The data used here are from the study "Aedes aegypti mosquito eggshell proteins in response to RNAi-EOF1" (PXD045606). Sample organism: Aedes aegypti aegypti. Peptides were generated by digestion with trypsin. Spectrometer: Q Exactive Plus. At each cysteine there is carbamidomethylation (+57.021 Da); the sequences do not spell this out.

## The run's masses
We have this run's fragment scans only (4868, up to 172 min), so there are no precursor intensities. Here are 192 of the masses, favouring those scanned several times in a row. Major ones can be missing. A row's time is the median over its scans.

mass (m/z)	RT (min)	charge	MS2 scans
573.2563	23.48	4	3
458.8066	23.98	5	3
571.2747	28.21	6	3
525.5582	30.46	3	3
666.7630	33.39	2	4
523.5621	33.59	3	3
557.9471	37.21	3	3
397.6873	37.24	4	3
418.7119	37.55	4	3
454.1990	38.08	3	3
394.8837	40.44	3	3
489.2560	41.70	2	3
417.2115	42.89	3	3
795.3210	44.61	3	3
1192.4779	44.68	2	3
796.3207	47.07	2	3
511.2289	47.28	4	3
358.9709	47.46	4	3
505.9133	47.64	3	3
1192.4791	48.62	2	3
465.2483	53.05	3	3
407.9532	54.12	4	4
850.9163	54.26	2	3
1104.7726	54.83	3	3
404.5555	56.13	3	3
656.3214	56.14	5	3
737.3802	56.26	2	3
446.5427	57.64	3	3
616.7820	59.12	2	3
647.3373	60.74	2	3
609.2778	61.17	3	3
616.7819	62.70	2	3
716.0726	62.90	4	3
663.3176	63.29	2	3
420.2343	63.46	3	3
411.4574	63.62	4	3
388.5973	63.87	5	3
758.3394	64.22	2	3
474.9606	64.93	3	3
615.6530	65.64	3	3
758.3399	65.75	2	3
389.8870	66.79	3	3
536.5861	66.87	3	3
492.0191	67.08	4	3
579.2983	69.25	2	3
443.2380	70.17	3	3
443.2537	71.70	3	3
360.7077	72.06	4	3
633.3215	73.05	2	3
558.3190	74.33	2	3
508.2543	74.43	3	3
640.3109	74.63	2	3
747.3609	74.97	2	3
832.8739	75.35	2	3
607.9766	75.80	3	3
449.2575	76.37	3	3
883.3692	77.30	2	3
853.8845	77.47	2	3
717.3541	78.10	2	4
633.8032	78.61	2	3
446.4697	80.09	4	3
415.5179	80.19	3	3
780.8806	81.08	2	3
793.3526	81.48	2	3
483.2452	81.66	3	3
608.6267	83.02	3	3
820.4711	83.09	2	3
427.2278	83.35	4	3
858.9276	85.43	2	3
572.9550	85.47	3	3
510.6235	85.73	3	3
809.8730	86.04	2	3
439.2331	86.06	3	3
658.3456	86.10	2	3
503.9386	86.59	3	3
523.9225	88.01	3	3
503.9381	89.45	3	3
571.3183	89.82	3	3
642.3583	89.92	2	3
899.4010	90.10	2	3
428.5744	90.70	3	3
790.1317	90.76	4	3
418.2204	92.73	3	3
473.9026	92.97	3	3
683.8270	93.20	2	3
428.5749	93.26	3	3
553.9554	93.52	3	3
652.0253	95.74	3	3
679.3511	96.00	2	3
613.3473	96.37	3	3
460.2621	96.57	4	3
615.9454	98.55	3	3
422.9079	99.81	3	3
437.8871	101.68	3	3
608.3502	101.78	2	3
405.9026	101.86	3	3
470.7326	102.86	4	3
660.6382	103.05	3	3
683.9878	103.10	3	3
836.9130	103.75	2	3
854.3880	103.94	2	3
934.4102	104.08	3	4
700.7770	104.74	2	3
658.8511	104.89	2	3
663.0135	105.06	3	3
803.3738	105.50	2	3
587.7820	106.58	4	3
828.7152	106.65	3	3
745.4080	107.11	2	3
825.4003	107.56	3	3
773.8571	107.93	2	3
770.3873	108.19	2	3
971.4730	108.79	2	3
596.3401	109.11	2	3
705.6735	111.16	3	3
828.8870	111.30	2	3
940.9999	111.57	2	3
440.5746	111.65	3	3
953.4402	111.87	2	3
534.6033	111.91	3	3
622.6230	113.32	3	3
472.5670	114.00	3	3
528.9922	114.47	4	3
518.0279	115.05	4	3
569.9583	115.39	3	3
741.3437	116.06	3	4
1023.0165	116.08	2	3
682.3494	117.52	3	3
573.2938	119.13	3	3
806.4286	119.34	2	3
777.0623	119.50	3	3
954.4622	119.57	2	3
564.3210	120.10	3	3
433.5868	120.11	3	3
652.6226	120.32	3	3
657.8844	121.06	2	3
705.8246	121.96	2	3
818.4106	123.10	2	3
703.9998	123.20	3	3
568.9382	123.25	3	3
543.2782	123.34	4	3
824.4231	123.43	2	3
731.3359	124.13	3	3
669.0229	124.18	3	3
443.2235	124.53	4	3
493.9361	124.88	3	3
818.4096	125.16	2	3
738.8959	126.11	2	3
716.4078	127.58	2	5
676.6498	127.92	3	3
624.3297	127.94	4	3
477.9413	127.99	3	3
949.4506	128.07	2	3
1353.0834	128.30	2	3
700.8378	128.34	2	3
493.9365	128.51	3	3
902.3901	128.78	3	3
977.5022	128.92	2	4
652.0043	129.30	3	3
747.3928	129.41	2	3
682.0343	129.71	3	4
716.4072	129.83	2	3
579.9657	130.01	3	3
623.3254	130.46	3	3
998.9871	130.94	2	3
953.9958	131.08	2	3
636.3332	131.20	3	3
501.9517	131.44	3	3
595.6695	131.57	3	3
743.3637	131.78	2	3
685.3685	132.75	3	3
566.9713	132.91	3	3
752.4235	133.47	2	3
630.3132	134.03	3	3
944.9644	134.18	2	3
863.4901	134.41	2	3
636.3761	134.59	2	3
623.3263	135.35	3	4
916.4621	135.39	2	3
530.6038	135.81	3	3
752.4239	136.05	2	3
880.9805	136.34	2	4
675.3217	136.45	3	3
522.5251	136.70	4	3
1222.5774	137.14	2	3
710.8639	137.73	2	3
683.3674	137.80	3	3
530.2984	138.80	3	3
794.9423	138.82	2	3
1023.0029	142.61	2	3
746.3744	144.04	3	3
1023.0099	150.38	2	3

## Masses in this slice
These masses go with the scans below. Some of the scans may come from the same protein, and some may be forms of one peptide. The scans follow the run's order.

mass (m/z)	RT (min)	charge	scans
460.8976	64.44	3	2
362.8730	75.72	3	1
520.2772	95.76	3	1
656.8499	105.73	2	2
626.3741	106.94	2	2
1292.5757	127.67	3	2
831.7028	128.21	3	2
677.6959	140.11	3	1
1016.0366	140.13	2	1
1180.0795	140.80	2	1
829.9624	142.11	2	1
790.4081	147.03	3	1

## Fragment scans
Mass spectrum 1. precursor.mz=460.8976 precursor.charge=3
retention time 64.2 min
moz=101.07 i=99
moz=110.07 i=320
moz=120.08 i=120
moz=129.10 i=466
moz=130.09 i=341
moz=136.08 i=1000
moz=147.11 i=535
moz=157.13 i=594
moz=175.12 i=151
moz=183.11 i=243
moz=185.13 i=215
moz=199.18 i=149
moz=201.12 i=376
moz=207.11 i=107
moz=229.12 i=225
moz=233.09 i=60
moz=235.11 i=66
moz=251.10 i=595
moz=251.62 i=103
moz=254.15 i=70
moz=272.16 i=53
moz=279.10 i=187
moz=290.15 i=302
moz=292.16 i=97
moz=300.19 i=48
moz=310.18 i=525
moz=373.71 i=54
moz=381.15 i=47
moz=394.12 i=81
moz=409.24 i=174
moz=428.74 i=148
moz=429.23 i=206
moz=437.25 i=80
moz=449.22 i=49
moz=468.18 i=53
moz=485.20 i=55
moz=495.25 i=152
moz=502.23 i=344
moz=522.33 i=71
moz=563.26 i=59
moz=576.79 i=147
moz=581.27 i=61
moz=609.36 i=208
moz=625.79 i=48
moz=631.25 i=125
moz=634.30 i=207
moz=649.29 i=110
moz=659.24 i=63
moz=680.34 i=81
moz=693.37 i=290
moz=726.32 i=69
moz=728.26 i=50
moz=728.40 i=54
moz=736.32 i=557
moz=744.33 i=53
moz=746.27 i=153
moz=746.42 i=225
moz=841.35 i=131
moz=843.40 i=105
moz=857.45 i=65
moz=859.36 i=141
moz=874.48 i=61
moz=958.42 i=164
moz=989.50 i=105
Candidate: LDYDQHSIVYK
Confidence: 0.99
Protein: Closca (5567452, A0A1S4EXE0)
Marked peaks:
* 136.08 = immonium Y
* 251.10 = int DY-CO
* 147.11 = y1
* 310.18 = y2
* 129.10 = y1-H2O
* 201.12 = a2
* 130.09 = y1-NH3
* 110.07 = immonium H
* 746.42 = y6
* 229.12 = b2
* 609.36 = y5
* 634.30 = y10²⁺
* 429.23 = y7-NH3²⁺
* 279.10 = int DY
* 409.24 = y3
* 495.25 = y8²⁺
* 428.74 = y7-H2O²⁺
* 576.79 = y9²⁺
* 859.36 = b7
* 841.35 = b7-H2O
* 989.50 = y8
* 101.07 = immonium Q
* 292.16 = y2-H2O
* 394.12 = int DYD
* 437.25 = int HSIV
* 522.33 = y4
* 857.45 = y7-NH3
* 874.48 = y7
* 373.71 = y6²⁺
* 468.18 = int DQHS
* 625.79 = y10-NH3²⁺
* 300.19 = int SIV
* 381.15 = int DQH

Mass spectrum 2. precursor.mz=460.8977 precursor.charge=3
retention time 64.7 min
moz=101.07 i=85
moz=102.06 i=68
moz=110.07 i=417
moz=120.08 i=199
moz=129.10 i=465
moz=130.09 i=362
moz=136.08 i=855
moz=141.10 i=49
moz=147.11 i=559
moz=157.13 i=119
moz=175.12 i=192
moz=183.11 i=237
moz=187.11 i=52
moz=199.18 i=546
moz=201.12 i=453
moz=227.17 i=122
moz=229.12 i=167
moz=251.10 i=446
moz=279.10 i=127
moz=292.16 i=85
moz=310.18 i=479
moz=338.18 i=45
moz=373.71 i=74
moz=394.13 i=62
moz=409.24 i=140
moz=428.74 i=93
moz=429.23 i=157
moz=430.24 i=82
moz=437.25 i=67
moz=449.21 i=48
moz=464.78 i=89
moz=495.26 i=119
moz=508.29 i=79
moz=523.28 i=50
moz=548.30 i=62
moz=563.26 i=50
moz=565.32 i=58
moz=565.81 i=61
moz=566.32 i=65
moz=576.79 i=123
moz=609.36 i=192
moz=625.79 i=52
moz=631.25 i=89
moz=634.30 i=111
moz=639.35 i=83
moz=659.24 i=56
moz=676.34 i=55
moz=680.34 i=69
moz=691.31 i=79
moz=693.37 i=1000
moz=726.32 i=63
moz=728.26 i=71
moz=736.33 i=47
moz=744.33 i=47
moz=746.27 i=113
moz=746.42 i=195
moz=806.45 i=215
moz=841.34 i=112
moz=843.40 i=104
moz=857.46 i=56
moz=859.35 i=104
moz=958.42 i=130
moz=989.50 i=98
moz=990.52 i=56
The same precursor as scan 1. Shared peaks include scan 1's y3, y5, y6, y6²⁺, y8, y8²⁺, y9²⁺ and y10²⁺.
Candidate: LDYDQHSIVYK
Confidence: 0.99
Protein: Closca (5567452, A0A1S4EXE0)
Marked peaks:
* 136.08 = immonium Y
* 147.11 = y1
* 310.18 = y2
* 129.10 = y1-H2O
* 201.12 = a2
* 251.10 = int DY-CO
* 110.07 = immonium H
* 130.09 = y1-NH3
* 746.42 = y6
* 609.36 = y5
* 229.12 = b2
* 429.23 = y7-NH3²⁺
* 409.24 = y3
* 279.10 = int DY
* 576.79 = y9²⁺
* 495.26 = y8²⁺
* 841.34 = b7-H2O
* 634.30 = y10²⁺
* 859.35 = b7
* 989.50 = y8
* 428.74 = y7-H2O²⁺
* 101.07 = immonium Q
* 292.16 = y2-H2O
* 373.71 = y6²⁺
* 437.25 = int HSIV
* 394.13 = int DYD
* 857.46 = y7-NH3
* 625.79 = y10-NH3²⁺
* 338.18 = int HSI

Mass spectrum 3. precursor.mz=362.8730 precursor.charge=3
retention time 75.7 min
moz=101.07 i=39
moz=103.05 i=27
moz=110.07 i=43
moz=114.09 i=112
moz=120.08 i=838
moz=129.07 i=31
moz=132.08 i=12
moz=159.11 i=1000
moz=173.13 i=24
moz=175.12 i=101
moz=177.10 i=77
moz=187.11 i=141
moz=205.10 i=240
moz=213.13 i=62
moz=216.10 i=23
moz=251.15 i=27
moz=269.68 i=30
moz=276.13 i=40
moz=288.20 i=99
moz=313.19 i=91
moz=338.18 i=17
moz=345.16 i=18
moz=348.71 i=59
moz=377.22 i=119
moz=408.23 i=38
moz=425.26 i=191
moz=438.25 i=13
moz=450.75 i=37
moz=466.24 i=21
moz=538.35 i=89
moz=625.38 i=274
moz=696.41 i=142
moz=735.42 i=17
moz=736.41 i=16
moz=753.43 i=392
Candidate: SVFGASLHIR
Confidence: 0.99
Protein: Closca (5567452, A0A1S4EXE0)
Marked peaks:
* 159.11 = a2
* 120.08 = immonium F
* 753.43 = y7
* 625.38 = y5
* 205.10 = int FG
* 425.26 = y3
* 696.41 = y6
* 187.11 = b2
* 377.22 = y7²⁺
* 175.12 = y1
* 288.20 = y2
* 313.19 = y5²⁺
* 538.35 = y4
* 177.10 = int FG-CO
* 213.13 = y3²⁺
* 348.71 = y6²⁺
* 110.07 = immonium H
* 276.13 = int FGA
* 101.07 = int GA-CO
* 408.23 = y3-NH3
* 450.75 = y8²⁺
* 129.07 = int GA
* 269.68 = y4²⁺
* 251.15 = int LH
* 216.10 = int GAS
* 338.18 = int SLH
* 735.42 = y7-H2O
* 736.41 = y7-NH3

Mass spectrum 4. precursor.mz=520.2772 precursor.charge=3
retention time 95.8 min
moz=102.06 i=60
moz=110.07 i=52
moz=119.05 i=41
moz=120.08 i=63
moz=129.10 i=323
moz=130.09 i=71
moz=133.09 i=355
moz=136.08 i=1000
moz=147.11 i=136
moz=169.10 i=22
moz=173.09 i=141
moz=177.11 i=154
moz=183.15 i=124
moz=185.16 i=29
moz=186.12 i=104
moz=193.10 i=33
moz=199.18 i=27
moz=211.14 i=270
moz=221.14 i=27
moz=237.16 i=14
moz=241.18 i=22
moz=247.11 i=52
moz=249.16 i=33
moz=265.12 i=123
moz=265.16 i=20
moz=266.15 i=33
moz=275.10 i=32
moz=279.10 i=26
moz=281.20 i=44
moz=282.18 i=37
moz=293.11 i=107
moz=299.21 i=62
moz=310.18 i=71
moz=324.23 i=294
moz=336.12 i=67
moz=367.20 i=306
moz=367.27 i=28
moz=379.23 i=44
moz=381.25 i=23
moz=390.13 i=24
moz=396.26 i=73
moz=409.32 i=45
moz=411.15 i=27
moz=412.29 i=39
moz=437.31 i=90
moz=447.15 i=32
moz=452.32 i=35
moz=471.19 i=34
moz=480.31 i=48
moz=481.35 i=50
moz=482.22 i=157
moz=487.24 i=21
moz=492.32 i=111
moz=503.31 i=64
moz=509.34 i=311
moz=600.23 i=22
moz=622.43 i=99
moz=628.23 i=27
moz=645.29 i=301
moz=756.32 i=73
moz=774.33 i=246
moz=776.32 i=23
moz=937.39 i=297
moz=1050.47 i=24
Candidate: GKPLLIYEYDGYK
Confidence: 0.99
Protein: Closca (5567452, A0A1S4EXE0)
Marked peaks:
* 136.08 = immonium Y
* 133.09 = b3-H2O²⁺
* 129.10 = y1-H2O
* 509.34 = b5
* 367.20 = y3
* 645.29 = y5
* 937.39 = y7
* 324.23 = int PLL
* 211.14 = int PL
* 774.33 = y6
* 482.22 = y4
* 147.11 = y1
* 183.15 = int PL-CO
* 265.12 = int YE-CO
* 492.32 = b5-NH3
* 293.11 = int YE
* 186.12 = b2
* 622.43 = b6
* 437.31 = int PLLI
* 756.32 = y6-H2O
* 396.26 = b4
* 310.18 = y2
* 130.09 = y1-NH3
* 336.12 = int YDG
* 102.06 = immonium E
* 379.23 = b4-NH3
* 452.32 = int KPLL
* 266.15 = b3-NH3
* 275.10 = int YE-H2O
* 279.10 = int YD
* 1050.47 = y8
* 169.10 = b2-NH3
* 265.16 = b3-H2O

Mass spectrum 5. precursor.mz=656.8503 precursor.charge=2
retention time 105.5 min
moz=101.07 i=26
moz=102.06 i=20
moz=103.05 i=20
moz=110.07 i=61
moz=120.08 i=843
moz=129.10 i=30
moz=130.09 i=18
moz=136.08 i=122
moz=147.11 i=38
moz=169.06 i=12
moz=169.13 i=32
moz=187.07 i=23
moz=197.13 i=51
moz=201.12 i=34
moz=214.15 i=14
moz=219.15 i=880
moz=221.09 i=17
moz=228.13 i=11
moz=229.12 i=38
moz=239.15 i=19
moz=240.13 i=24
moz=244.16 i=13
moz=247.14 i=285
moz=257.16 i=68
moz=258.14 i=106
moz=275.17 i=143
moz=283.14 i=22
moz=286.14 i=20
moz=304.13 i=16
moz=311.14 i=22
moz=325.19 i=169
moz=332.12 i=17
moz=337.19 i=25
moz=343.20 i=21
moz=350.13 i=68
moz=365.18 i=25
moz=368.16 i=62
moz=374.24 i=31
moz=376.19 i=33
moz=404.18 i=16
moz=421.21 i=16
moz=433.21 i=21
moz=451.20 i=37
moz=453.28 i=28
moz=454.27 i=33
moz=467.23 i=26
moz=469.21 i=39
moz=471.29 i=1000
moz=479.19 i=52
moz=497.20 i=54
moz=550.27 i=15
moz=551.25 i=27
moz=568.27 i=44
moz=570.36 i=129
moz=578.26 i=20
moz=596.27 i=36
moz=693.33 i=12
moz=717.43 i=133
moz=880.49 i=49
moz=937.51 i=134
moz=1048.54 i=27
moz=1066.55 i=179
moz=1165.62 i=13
Candidate: FVEGYFVPVQK
Confidence: 0.99
Protein: Closca (5567452, A0A1S4EXE0)
Marked peaks:
* 471.29 = y4
* 219.15 = a2
* 120.08 = immonium F
* 247.14 = b2
* 1066.55 = y9
* 325.19 = int PVQ
* 275.17 = y2
* 937.51 = y8
* 717.43 = y6
* 570.36 = y5
* 136.08 = immonium Y
* 258.14 = y2-NH3
* 257.16 = y2-H2O
* 350.13 = int EGY
* 368.16 = int GYF
* 497.20 = int EGYF
* 197.13 = int VP
* 880.49 = y7
* 568.27 = a5
* 147.11 = y1
* 229.12 = int VE
* 596.27 = b5
* 201.12 = int VE-CO
* 454.27 = y4-NH3
* 376.19 = b3
* 169.13 = int VP-CO
* 374.24 = y3
* 129.10 = y1-H2O
* 453.28 = y4-H2O
* 1048.54 = y9-H2O
* 467.23 = int GYFV
* 101.07 = immonium Q
* 187.07 = int EG
* 311.14 = int YF
* 283.14 = int YF-CO
* 433.21 = b4
* 286.14 = int VEG
* 578.26 = b5-H2O
* 102.06 = immonium E
* 130.09 = y1-NH3
* 332.12 = int EGY-H2O
* 221.09 = int GY
* 1165.62 = y10
* 169.06 = int EG-H2O
* 228.13 = int VQ

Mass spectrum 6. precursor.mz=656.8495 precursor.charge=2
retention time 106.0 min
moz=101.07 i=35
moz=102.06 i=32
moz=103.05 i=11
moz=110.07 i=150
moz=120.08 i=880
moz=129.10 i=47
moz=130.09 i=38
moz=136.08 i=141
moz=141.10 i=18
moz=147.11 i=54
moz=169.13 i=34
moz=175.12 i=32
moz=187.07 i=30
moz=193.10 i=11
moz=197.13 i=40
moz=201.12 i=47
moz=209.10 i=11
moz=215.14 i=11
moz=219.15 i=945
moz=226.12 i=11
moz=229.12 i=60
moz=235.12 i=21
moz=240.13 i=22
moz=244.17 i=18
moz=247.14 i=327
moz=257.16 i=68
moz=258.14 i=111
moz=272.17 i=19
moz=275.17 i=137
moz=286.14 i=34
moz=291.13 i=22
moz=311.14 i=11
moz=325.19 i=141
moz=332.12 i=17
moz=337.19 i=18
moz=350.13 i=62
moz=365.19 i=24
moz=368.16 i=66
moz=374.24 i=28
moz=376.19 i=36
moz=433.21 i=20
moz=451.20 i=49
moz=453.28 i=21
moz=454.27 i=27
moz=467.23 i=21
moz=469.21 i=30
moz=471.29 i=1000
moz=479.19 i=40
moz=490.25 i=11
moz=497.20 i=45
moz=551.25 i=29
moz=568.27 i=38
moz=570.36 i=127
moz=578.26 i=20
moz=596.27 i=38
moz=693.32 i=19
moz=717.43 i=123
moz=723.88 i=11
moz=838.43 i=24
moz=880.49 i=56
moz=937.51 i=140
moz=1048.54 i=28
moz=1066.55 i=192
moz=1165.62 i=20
The same precursor as scan 5. Recurring here: that scan's y3, y4, y5, y6, y7, y8, y9 and y10.
Candidate: FVEGYFVPVQK
Confidence: 0.99
Protein: Closca (5567452, A0A1S4EXE0)
Marked peaks:
* 471.29 = y4
* 219.15 = a2
* 120.08 = immonium F
* 247.14 = b2
* 1066.55 = y9
* 325.19 = int PVQ
* 136.08 = immonium Y
* 937.51 = y8
* 275.17 = y2
* 570.36 = y5
* 717.43 = y6
* 258.14 = y2-NH3
* 257.16 = y2-H2O
* 368.16 = int GYF
* 350.13 = int EGY
* 229.12 = int VE
* 880.49 = y7
* 147.11 = y1
* 129.10 = y1-H2O
* 201.12 = int VE-CO
* 497.20 = int EGYF
* 197.13 = int VP
* 568.27 = a5
* 130.09 = y1-NH3
* 596.27 = b5
* 376.19 = b3
* 101.07 = immonium Q
* 169.13 = int VP-CO
* 286.14 = int VEG
* 102.06 = immonium E
* 187.07 = int EG
* 374.24 = y3
* 1048.54 = y9-H2O
* 454.27 = y4-NH3
* 467.23 = int GYFV
* 453.28 = y4-H2O
* 1165.62 = y10
* 578.26 = b5-H2O
* 433.21 = b4
* 332.12 = int EGY-H2O
* 311.14 = int YF

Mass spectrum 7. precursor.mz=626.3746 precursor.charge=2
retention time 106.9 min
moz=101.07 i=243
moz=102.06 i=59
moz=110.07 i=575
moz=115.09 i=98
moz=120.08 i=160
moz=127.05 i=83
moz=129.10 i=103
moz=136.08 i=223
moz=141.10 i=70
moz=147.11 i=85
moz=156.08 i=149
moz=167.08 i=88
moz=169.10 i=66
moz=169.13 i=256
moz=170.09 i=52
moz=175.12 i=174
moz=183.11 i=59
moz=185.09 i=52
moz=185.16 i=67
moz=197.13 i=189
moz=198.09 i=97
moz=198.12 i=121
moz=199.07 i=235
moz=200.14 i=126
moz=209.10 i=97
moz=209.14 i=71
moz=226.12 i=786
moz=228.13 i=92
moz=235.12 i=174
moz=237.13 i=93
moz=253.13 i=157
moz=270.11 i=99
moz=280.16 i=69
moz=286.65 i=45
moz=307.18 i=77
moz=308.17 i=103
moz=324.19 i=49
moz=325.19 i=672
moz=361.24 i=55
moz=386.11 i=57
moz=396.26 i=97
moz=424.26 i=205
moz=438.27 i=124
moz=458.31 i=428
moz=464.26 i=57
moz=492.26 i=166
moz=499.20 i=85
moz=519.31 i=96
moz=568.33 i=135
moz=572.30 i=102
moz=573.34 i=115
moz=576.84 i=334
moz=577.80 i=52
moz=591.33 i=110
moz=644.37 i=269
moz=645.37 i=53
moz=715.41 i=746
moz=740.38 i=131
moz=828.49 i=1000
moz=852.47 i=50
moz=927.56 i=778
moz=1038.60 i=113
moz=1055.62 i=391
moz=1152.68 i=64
Candidate: VPQVIAADGLIR
Confidence: 0.99
Protein: Closca (5567452, A0A1S4EXE0)
Marked peaks:
* 828.49 = y8
* 226.12 = int PQ
* 927.56 = y9
* 715.41 = y7
* 325.19 = b3
* 458.31 = y4
* 1055.62 = y10
* 576.84 = y11²⁺
* 644.37 = y6
* 169.13 = a2
* 101.07 = immonium Q
* 424.26 = b4
* 197.13 = b2
* 175.12 = y1
* 568.33 = y11-NH3²⁺
* 200.14 = int QV-CO
* 438.27 = int PQVI
* 198.12 = int PQ-CO
* 573.34 = y5
* 1038.60 = y10-NH3
* 396.26 = a4
* 519.31 = y10-H2O²⁺
* 228.13 = int QV
* 307.18 = b3-H2O
* 1152.68 = y11

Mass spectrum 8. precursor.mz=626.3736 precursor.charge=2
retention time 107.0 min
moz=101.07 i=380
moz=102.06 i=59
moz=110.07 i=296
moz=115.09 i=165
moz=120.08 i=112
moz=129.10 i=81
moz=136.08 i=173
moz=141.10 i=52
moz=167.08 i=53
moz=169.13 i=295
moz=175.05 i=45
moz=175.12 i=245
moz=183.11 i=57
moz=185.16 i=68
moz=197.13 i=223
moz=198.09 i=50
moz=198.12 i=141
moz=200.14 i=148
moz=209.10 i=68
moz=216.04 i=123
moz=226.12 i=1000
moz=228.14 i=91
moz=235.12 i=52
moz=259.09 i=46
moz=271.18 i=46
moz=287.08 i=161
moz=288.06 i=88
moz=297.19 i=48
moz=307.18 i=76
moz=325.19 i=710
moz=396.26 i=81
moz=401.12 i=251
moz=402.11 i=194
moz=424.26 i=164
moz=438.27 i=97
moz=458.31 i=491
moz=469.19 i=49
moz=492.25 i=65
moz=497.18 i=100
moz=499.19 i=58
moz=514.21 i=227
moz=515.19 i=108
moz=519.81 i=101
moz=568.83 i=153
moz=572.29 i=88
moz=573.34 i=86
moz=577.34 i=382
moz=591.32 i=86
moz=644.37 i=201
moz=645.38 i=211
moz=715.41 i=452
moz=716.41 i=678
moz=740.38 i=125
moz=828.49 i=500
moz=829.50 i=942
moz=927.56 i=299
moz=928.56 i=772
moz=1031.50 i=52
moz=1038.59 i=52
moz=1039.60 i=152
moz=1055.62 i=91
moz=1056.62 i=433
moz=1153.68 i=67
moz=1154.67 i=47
Same precursor as scan 7 and at about the same time. Shared peaks include that scan's y1, y4, y5, y6, y7, y8, y9 and y10.
Candidate: VPQVIAADGLIR
Confidence: 0.99
Protein: Closca (5567452, A0A1S4EXE0)
Marked peaks:
* 325.19 = b3
* 828.49 = y8
* 458.31 = y4
* 715.41 = y7
* 101.07 = immonium Q
* 927.56 = y9
* 169.13 = a2
* 175.12 = y1
* 197.13 = b2
* 644.37 = y6
* 424.26 = b4
* 438.27 = int PQVI
* 1055.62 = y10
* 573.34 = y5
* 396.26 = a4
* 307.18 = b3-H2O
* 1038.59 = y10-NH3
* 297.19 = a3
* 271.18 = y2-NH3

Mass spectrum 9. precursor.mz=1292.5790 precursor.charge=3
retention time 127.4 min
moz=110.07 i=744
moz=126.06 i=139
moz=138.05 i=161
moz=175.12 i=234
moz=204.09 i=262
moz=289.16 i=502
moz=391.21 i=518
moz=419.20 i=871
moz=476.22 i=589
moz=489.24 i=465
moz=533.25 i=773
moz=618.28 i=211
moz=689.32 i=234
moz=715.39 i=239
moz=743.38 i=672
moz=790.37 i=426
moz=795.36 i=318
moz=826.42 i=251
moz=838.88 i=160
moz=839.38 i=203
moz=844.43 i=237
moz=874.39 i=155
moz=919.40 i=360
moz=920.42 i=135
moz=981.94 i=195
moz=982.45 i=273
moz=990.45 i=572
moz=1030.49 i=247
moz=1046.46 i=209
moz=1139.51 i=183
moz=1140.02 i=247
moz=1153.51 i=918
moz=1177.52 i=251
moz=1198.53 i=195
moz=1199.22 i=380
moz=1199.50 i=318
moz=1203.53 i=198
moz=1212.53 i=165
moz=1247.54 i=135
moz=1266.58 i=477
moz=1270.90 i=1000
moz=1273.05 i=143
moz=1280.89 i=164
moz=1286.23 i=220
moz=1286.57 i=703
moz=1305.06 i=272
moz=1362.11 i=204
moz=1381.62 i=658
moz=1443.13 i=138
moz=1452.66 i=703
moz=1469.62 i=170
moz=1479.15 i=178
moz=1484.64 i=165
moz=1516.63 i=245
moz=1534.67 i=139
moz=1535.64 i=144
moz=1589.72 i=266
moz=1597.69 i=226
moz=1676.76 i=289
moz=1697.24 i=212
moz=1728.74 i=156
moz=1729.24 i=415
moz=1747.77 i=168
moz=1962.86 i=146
Candidate: QAVHGGPITGEMEYQSVENTASHADIYAETAEAENR
Confidence: 0.99
Protein: Closca (5567452, A0A1S4EXE0)
Marked peaks:
* 1153.51 = y10
* 419.20 = b4-NH3
* 533.25 = b6-NH3
* 110.07 = immonium H
* 1286.57 = precursor-H2O³⁺
* 1452.66 = y13
* 743.38 = b8-NH3
* 1381.62 = y12
* 476.22 = b5-NH3
* 990.45 = y9
* 289.16 = y2
* 1266.58 = y11
* 489.24 = y4
* 790.37 = y7
* 919.40 = y8
* 795.36 = y14²⁺
* 1676.76 = y15
* 982.45 = y18²⁺ 13C
* 1589.72 = y14
* 1030.49 = b11-NH3
* 844.43 = b9-NH3
* 175.12 = y1
* 689.32 = y6
* 618.28 = y5
* 1046.46 = y19²⁺
* 1362.11 = b26²⁺
* 839.38 = y15²⁺ 13C
* 1203.53 = y22²⁺
* 981.94 = y18²⁺
* 1139.51 = y21²⁺
* 1479.15 = b28²⁺
* 1747.77 = y16
* 1212.53 = b23²⁺
* 838.88 = y15²⁺
* 874.39 = y16²⁺
* 1962.86 = y18
* 1534.67 = b29-H2O²⁺

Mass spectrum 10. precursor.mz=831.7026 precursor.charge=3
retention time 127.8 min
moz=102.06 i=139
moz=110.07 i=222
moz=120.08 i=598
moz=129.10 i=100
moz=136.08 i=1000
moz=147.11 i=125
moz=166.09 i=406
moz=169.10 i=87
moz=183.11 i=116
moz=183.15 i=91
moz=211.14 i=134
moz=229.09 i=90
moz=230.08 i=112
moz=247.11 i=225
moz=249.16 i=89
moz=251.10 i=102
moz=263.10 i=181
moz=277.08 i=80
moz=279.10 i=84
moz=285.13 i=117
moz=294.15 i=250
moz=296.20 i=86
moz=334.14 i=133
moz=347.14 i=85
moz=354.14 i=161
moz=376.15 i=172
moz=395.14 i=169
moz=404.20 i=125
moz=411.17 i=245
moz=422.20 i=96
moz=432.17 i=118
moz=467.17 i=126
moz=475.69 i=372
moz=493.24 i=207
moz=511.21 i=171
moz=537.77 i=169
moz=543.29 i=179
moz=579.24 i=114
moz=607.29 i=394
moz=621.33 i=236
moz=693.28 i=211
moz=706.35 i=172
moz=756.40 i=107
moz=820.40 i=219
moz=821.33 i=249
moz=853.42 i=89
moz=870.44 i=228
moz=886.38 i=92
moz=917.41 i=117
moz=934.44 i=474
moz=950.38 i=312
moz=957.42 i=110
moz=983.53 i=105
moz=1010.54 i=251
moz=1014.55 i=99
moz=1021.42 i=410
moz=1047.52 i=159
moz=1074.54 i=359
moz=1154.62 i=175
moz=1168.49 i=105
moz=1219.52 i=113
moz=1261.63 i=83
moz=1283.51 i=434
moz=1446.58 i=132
Candidate: HFM[Oxidation]FNQEAFDYLNNVNAQM[Oxidation]K
Confidence: 0.99
Protein: Closca (5567452, A0A1S4EXE0)
Marked peaks:
* 136.08 = immonium Y
* 120.08 = immonium F
* 934.44 = y8
* 1283.51 = b10
* 1021.42 = b8
* 607.29 = y5
* 475.69 = b7²⁺
* 950.38 = b7
* 294.15 = y2
* 821.33 = b6
* 411.17 = b6²⁺
* 870.44 = y8-CH4SO
* 110.07 = immonium H
* 820.40 = y7
* 693.28 = b5
* 493.24 = y4
* 263.10 = int FD
* 543.29 = y5-CH4SO
* 706.35 = y6
* 511.21 = b8²⁺
* 1047.52 = y9
* 102.06 = immonium E
* 334.14 = int AFD
* 1446.58 = b11
* 147.11 = y1
* 404.20 = y3-H2O
* 432.17 = b3
* 917.41 = y8-NH3
* 285.13 = b2
* 579.24 = b4
* 1219.52 = b10-CH4SO
* 957.42 = b8-CH4SO
* 756.40 = y7-CH4SO
* 1168.49 = b9
* 983.53 = y9-CH4SO
* 251.10 = int DY-CO
* 129.10 = y1-H2O
* 422.20 = y3
* 886.38 = b7-CH4SO
* 229.09 = int NN
* 347.14 = b5²⁺
* 279.10 = int DY

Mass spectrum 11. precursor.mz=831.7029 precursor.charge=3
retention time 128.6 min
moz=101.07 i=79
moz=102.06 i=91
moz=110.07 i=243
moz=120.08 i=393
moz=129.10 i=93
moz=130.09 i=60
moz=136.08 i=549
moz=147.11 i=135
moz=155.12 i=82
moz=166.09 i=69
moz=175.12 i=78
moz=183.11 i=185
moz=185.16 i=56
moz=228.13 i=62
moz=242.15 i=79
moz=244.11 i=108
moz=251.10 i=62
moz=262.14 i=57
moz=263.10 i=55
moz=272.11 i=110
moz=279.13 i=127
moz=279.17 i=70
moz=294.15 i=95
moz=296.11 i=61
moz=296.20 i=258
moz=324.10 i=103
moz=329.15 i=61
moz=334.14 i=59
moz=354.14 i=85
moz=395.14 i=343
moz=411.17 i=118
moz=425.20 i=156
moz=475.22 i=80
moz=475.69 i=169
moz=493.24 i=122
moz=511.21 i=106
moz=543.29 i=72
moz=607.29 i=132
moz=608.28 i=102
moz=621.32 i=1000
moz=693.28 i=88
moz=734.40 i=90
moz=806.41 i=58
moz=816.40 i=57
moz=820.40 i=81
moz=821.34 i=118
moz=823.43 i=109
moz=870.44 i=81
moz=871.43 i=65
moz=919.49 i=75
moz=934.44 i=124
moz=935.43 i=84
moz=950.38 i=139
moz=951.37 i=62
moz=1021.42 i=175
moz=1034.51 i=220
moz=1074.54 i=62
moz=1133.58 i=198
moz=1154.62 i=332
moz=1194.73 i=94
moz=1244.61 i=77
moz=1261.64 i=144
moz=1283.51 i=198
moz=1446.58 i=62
The same precursor as scan 10. Shared peaks include scan 10's b10, b11, y1, y2, y4, y5, y7 and y8.
Candidate: HFM[Oxidation]FNQEAFDYLNNVNAQM[Oxidation]K
Confidence: 0.99
Protein: Closca (5567452, A0A1S4EXE0)
Marked peaks:
* 136.08 = immonium Y
* 120.08 = immonium F
* 110.07 = immonium H
* 1283.51 = b10
* 1021.42 = b8
* 475.69 = b7²⁺
* 950.38 = b7
* 147.11 = y1
* 607.29 = y5
* 934.44 = y8
* 493.24 = y4
* 821.34 = b6
* 411.17 = b6²⁺
* 511.21 = b8²⁺
* 294.15 = y2
* 129.10 = y1-H2O
* 102.06 = immonium E
* 693.28 = b5
* 870.44 = y8-CH4SO
* 820.40 = y7
* 101.07 = immonium Q
* 543.29 = y5-CH4SO
* 1446.58 = b11
* 329.15 = int QEA
* 130.09 = y1-NH3
* 334.14 = int AFD

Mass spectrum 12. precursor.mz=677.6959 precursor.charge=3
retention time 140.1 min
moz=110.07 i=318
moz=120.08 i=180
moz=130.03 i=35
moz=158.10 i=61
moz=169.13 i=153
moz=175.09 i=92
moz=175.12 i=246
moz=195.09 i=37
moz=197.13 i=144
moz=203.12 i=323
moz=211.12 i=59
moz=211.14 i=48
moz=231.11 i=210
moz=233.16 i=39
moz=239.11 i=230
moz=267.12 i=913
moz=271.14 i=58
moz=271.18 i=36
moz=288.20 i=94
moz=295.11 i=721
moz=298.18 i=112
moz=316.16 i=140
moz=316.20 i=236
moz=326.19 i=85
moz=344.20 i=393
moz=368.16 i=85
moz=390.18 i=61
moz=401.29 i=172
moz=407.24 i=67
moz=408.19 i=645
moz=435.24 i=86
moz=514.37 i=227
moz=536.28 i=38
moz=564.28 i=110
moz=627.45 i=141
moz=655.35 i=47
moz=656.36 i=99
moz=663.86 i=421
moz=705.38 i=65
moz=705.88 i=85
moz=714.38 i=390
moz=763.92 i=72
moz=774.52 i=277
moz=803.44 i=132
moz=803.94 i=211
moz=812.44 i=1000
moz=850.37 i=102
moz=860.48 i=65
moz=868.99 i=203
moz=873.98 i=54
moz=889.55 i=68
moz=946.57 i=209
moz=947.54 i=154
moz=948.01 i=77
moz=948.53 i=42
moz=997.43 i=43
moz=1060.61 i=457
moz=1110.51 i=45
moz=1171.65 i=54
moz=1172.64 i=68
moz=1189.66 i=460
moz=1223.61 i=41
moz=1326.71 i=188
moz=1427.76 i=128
Candidate: M[Oxidation]FLPVTHENGDFLLLIR
Confidence: 0.99
Protein: Closca (5567452, A0A1S4EXE0)
Marked peaks:
* 812.44 = y14²⁺
* 267.12 = a2
* 295.11 = b2
* 408.19 = b3
* 1189.66 = y10
* 1060.61 = y9
* 663.86 = y11²⁺
* 344.20 = b3-CH4SO
* 714.38 = y12²⁺
* 110.07 = immonium H
* 774.52 = y6
* 175.12 = y1
* 239.11 = int TH
* 514.37 = y4
* 803.94 = y14-NH3²⁺
* 231.11 = b2-CH4SO
* 946.57 = y8
* 868.99 = y15²⁺
* 1326.71 = y11
* 120.08 = immonium F
* 401.29 = y3
* 169.13 = int PV-CO
* 197.13 = int PV
* 627.45 = y5
* 803.44 = y14-H2O²⁺
* 1427.76 = y12
* 298.18 = int PVT
* 564.28 = int PVTHE
* 656.36 = precursor-CH4SO³⁺
* 288.20 = y2
* 435.24 = int PVTH
* 368.16 = int THE
* 705.88 = y12-NH3²⁺
* 763.92 = y13²⁺
* 1172.64 = y10-NH3
* 889.55 = y7
* 860.48 = y15-NH3²⁺
* 390.18 = b3-H2O
* 211.12 = int TH-CO
* 1171.65 = y10-H2O
* 211.14 = int LP
* 655.35 = y11-NH3²⁺
* 271.18 = y2-NH3

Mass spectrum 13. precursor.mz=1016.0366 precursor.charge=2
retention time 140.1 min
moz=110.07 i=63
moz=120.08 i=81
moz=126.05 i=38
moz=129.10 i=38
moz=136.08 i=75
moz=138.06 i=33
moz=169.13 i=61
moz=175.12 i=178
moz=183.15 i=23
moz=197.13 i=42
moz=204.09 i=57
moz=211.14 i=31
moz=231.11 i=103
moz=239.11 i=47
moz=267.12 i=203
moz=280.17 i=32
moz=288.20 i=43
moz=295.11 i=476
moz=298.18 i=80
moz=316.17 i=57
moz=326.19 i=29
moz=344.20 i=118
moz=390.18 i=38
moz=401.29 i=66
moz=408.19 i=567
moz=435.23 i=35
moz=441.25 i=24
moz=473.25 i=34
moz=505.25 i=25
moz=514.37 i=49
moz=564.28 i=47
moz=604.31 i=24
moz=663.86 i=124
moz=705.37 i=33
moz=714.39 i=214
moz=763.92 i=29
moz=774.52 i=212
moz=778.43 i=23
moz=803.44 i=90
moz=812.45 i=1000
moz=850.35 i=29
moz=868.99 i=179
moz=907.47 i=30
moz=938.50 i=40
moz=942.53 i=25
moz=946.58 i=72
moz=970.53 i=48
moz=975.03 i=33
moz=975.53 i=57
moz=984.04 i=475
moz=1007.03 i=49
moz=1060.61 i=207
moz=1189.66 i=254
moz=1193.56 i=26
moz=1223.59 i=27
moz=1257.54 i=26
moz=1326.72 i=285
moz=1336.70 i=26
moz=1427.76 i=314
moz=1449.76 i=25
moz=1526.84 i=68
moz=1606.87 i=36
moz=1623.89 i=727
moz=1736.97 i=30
Same neutral mass as scan 12, at another charge and at about the same time. The peaks in common include scan 12's y10, y11, y11²⁺, y12, y12²⁺, y13²⁺, y14²⁺ and y15²⁺.
Candidate: M[Oxidation]FLPVTHENGDFLLLIR
Confidence: 0.99
Protein: Closca (5567452, A0A1S4EXE0)
Marked peaks:
* 812.45 = y14²⁺
* 1623.89 = y14
* 408.19 = b3
* 295.11 = b2
* 984.04 = precursor-CH4SO²⁺
* 1427.76 = y12
* 1326.72 = y11
* 1189.66 = y10
* 714.39 = y12²⁺
* 774.52 = y6
* 1060.61 = y9
* 267.12 = a2
* 868.99 = y15²⁺
* 175.12 = y1
* 663.86 = y11²⁺
* 344.20 = b3-CH4SO
* 231.11 = b2-CH4SO
* 803.44 = y14-H2O²⁺
* 120.08 = immonium F
* 298.18 = int PVT
* 946.58 = y8
* 1526.84 = y13
* 401.29 = y3
* 110.07 = immonium H
* 169.13 = int PV-CO
* 1007.03 = precursor-H2O²⁺
* 514.37 = y4
* 564.28 = int PVTHE
* 239.11 = int TH
* 288.20 = y2
* 197.13 = int PV
* 390.18 = b3-H2O
* 1606.87 = y14-NH3
* 435.23 = int PVTH
* 705.37 = b6
* 280.17 = int PVT-H2O
* 211.14 = int LP
* 907.47 = b8-CH4SO
* 1736.97 = y15
* 763.92 = y13²⁺
* 1193.56 = b11-CH4SO
* 1257.54 = b11
* 505.25 = b4
* 942.53 = y16²⁺
* 604.31 = b5
* 441.25 = b4-CH4SO
* 778.43 = b7-CH4SO
* 183.15 = int LP-CO

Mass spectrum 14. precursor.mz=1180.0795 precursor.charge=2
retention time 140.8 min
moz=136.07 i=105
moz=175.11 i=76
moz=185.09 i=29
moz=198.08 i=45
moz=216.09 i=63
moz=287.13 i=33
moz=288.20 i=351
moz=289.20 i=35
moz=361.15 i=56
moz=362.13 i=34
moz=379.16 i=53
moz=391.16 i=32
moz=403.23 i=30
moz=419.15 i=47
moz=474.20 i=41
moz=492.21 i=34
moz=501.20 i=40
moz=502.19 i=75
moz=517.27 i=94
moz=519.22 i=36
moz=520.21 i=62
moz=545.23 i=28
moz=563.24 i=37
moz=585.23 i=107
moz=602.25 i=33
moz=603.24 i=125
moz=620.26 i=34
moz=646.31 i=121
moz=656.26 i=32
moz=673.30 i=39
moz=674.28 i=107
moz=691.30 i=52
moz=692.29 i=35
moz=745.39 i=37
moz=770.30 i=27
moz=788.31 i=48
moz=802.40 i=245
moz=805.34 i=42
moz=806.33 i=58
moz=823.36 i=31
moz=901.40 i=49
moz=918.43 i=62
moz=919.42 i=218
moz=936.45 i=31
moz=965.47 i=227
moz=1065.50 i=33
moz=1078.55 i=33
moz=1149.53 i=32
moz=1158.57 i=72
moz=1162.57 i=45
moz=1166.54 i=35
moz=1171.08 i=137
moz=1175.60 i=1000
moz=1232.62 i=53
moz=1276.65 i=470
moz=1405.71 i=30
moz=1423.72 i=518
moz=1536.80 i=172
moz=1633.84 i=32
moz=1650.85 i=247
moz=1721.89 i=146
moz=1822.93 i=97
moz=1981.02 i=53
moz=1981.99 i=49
Candidate: QSYGTTANLFTPIYGVENDLR
Confidence: 0.99
Protein: Closca (5567452, A0A1S4EXE0)
Marked peaks:
* 1175.60 = y10
* 1423.72 = y12
* 1276.65 = y11
* 288.20 = y2
* 1650.85 = y14
* 802.40 = y7
* 965.47 = y8
* 919.42 = b9-NH3
* 1536.80 = y13
* 1721.89 = y15
* 1171.08 = precursor-H2O²⁺
* 646.31 = y5
* 1822.93 = y16
* 517.27 = y4
* 1158.57 = y10-NH3
* 918.43 = b9-H2O
* 520.21 = b5-NH3
* 806.33 = b8-NH3
* 361.15 = b3-H2O
* 379.16 = b3
* 691.30 = b7-H2O
* 419.15 = b4-NH3
* 805.34 = b8-H2O
* 745.39 = y6
* 519.22 = b5-H2O
* 692.29 = b7-NH3
* 1166.54 = b11-H2O
* 620.26 = b6-H2O
* 362.13 = b3-NH3
* 287.13 = int TAN
* 1078.55 = y9
* 1065.50 = b10-H2O
* 823.36 = b8
* 936.45 = b9
* 403.23 = y3
* 1405.71 = y12-H2O

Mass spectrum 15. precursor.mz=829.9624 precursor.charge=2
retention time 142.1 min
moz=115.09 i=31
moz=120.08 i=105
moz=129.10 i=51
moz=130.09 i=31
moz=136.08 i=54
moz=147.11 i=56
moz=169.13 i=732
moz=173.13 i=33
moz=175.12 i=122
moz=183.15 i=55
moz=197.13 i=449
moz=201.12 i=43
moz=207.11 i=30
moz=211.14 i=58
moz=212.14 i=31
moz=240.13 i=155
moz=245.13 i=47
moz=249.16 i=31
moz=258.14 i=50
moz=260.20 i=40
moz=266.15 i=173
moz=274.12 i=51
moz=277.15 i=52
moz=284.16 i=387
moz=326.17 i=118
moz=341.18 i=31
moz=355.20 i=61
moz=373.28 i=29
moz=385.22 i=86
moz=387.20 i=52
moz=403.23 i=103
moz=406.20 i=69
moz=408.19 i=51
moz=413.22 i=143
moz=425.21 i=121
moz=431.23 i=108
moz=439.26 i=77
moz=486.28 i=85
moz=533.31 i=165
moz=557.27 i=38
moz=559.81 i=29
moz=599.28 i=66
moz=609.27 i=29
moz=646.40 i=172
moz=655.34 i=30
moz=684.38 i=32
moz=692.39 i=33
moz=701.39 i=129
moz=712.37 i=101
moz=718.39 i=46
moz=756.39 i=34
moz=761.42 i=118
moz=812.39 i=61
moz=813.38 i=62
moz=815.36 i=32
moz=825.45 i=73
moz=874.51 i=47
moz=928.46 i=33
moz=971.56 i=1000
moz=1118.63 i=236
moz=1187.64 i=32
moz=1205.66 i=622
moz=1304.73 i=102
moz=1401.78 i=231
Candidate: GSIPVSFPIDICLLK
Confidence: 0.99
Protein: Closca (5567452, A0A1S4EXE0)
Marked peaks:
* 971.56 = y8
* 169.13 = int PV-CO
* 1205.66 = y10
* 197.13 = int PV
* 284.16 = int PVS
* 1118.63 = y9
* 1401.78 = y12
* 266.15 = int PVS-H2O
* 646.40 = y5
* 533.31 = y4
* 240.13 = b3-H2O
* 701.39 = y12²⁺
* 326.17 = int PID
* 761.42 = y6
* 431.23 = int PVSF
* 120.08 = immonium F
* 1304.73 = y11
* 712.37 = int PIDICL
* 486.28 = y8²⁺
* 439.26 = int PIDI
* 599.28 = int PIDIC
* 355.20 = b4
* 211.14 = int IP
* 147.11 = y1
* 183.15 = int IP-CO
* 387.20 = int ICL
* 274.12 = int IC
* 129.10 = y1-H2O
* 258.14 = b3
* 874.51 = y7
* 201.12 = int SI
* 260.20 = y2
* 692.39 = y12-H2O²⁺
* 173.13 = int SI-CO
* 1187.64 = y10-H2O
* 130.09 = y1-NH3
* 559.81 = y9²⁺
* 373.28 = y3

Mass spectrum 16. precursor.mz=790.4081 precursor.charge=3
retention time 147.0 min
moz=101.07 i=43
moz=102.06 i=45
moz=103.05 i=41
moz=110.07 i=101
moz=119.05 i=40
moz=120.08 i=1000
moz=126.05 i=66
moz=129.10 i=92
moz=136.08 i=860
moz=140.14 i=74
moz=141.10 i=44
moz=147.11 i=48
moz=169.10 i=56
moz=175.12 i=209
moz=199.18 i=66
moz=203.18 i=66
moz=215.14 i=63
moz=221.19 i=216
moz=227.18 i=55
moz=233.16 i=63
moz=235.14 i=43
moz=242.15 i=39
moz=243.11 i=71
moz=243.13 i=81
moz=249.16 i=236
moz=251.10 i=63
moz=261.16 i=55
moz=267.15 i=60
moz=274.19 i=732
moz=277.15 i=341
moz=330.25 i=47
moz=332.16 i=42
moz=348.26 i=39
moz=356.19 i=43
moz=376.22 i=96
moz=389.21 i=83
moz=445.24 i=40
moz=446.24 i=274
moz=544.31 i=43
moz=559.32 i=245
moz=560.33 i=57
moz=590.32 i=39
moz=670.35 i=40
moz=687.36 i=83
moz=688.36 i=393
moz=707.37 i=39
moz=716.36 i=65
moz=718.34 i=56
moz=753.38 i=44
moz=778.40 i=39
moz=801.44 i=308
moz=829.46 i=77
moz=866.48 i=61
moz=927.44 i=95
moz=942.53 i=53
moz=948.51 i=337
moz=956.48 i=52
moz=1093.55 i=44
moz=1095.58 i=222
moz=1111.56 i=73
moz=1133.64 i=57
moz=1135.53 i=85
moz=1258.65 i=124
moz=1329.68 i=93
Candidate: IYVYSVSDIAYFFLELGDVR
Confidence: 0.99
Protein: Closca (5567452, A0A1S4EXE0)
Marked peaks:
* 120.08 = immonium F
* 136.08 = immonium Y
* 274.19 = y2
* 688.36 = y6
* 277.15 = b2
* 948.51 = y8
* 801.44 = y7
* 446.24 = y4
* 559.32 = y5
* 249.16 = a2
* 1095.58 = y9
* 175.12 = y1
* 1258.65 = y10
* 376.22 = b3
* 927.44 = b8
* 1329.68 = y11
* 389.21 = y3
* 243.13 = int LE
* 1111.56 = b10
* 215.14 = int LE-CO
* 251.10 = int YS
* 233.16 = int FL-CO
* 261.16 = int FL
* 102.06 = immonium E
* 1093.55 = b10-H2O
* 670.35 = y6-H2O
* 707.37 = b6-H2O

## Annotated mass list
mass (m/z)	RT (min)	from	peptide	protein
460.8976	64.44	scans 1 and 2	LDYDQHSIVYK	Closca (A0A1S4EXE0)
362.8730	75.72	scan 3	SVFGASLHIR	Closca (A0A1S4EXE0)
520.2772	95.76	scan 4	GKPLLIYEYDGYK	Closca (A0A1S4EXE0)
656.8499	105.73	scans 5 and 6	FVEGYFVPVQK	Closca (A0A1S4EXE0)
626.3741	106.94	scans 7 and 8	VPQVIAADGLIR	Closca (A0A1S4EXE0)
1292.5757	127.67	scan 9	QAVHGGPITGEMEYQSVENTASHADIYAETAEAENR	Closca (A0A1S4EXE0)
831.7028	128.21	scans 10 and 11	HFM[Oxidation]FNQEAFDYLNNVNAQM[Oxidation]K	Closca (A0A1S4EXE0)
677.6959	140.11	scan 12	M[Oxidation]FLPVTHENGDFLLLIR	Closca (A0A1S4EXE0)
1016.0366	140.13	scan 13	M[Oxidation]FLPVTHENGDFLLLIR	Closca (A0A1S4EXE0)
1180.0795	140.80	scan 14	QSYGTTANLFTPIYGVENDLR	Closca (A0A1S4EXE0)
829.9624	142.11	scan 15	GSIPVSFPIDICLLK	Closca (A0A1S4EXE0)
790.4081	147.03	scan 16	IYVYSVSDIAYFFLELGDVR	Closca (A0A1S4EXE0)

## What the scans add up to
- Scans 1, 2, 3, 4, 5, 6, 7, 8, 9, 10, 11, 12, 13, 14, 15 and 16: 11 peptides of Closca (5567452, A0A1S4EXE0). These scans cover residues 100-135, 144-158, 162-171, 364-383, 403-424, 432-448, 451-463, 501-521, 586-605 and 636-647 of its 2132 residues.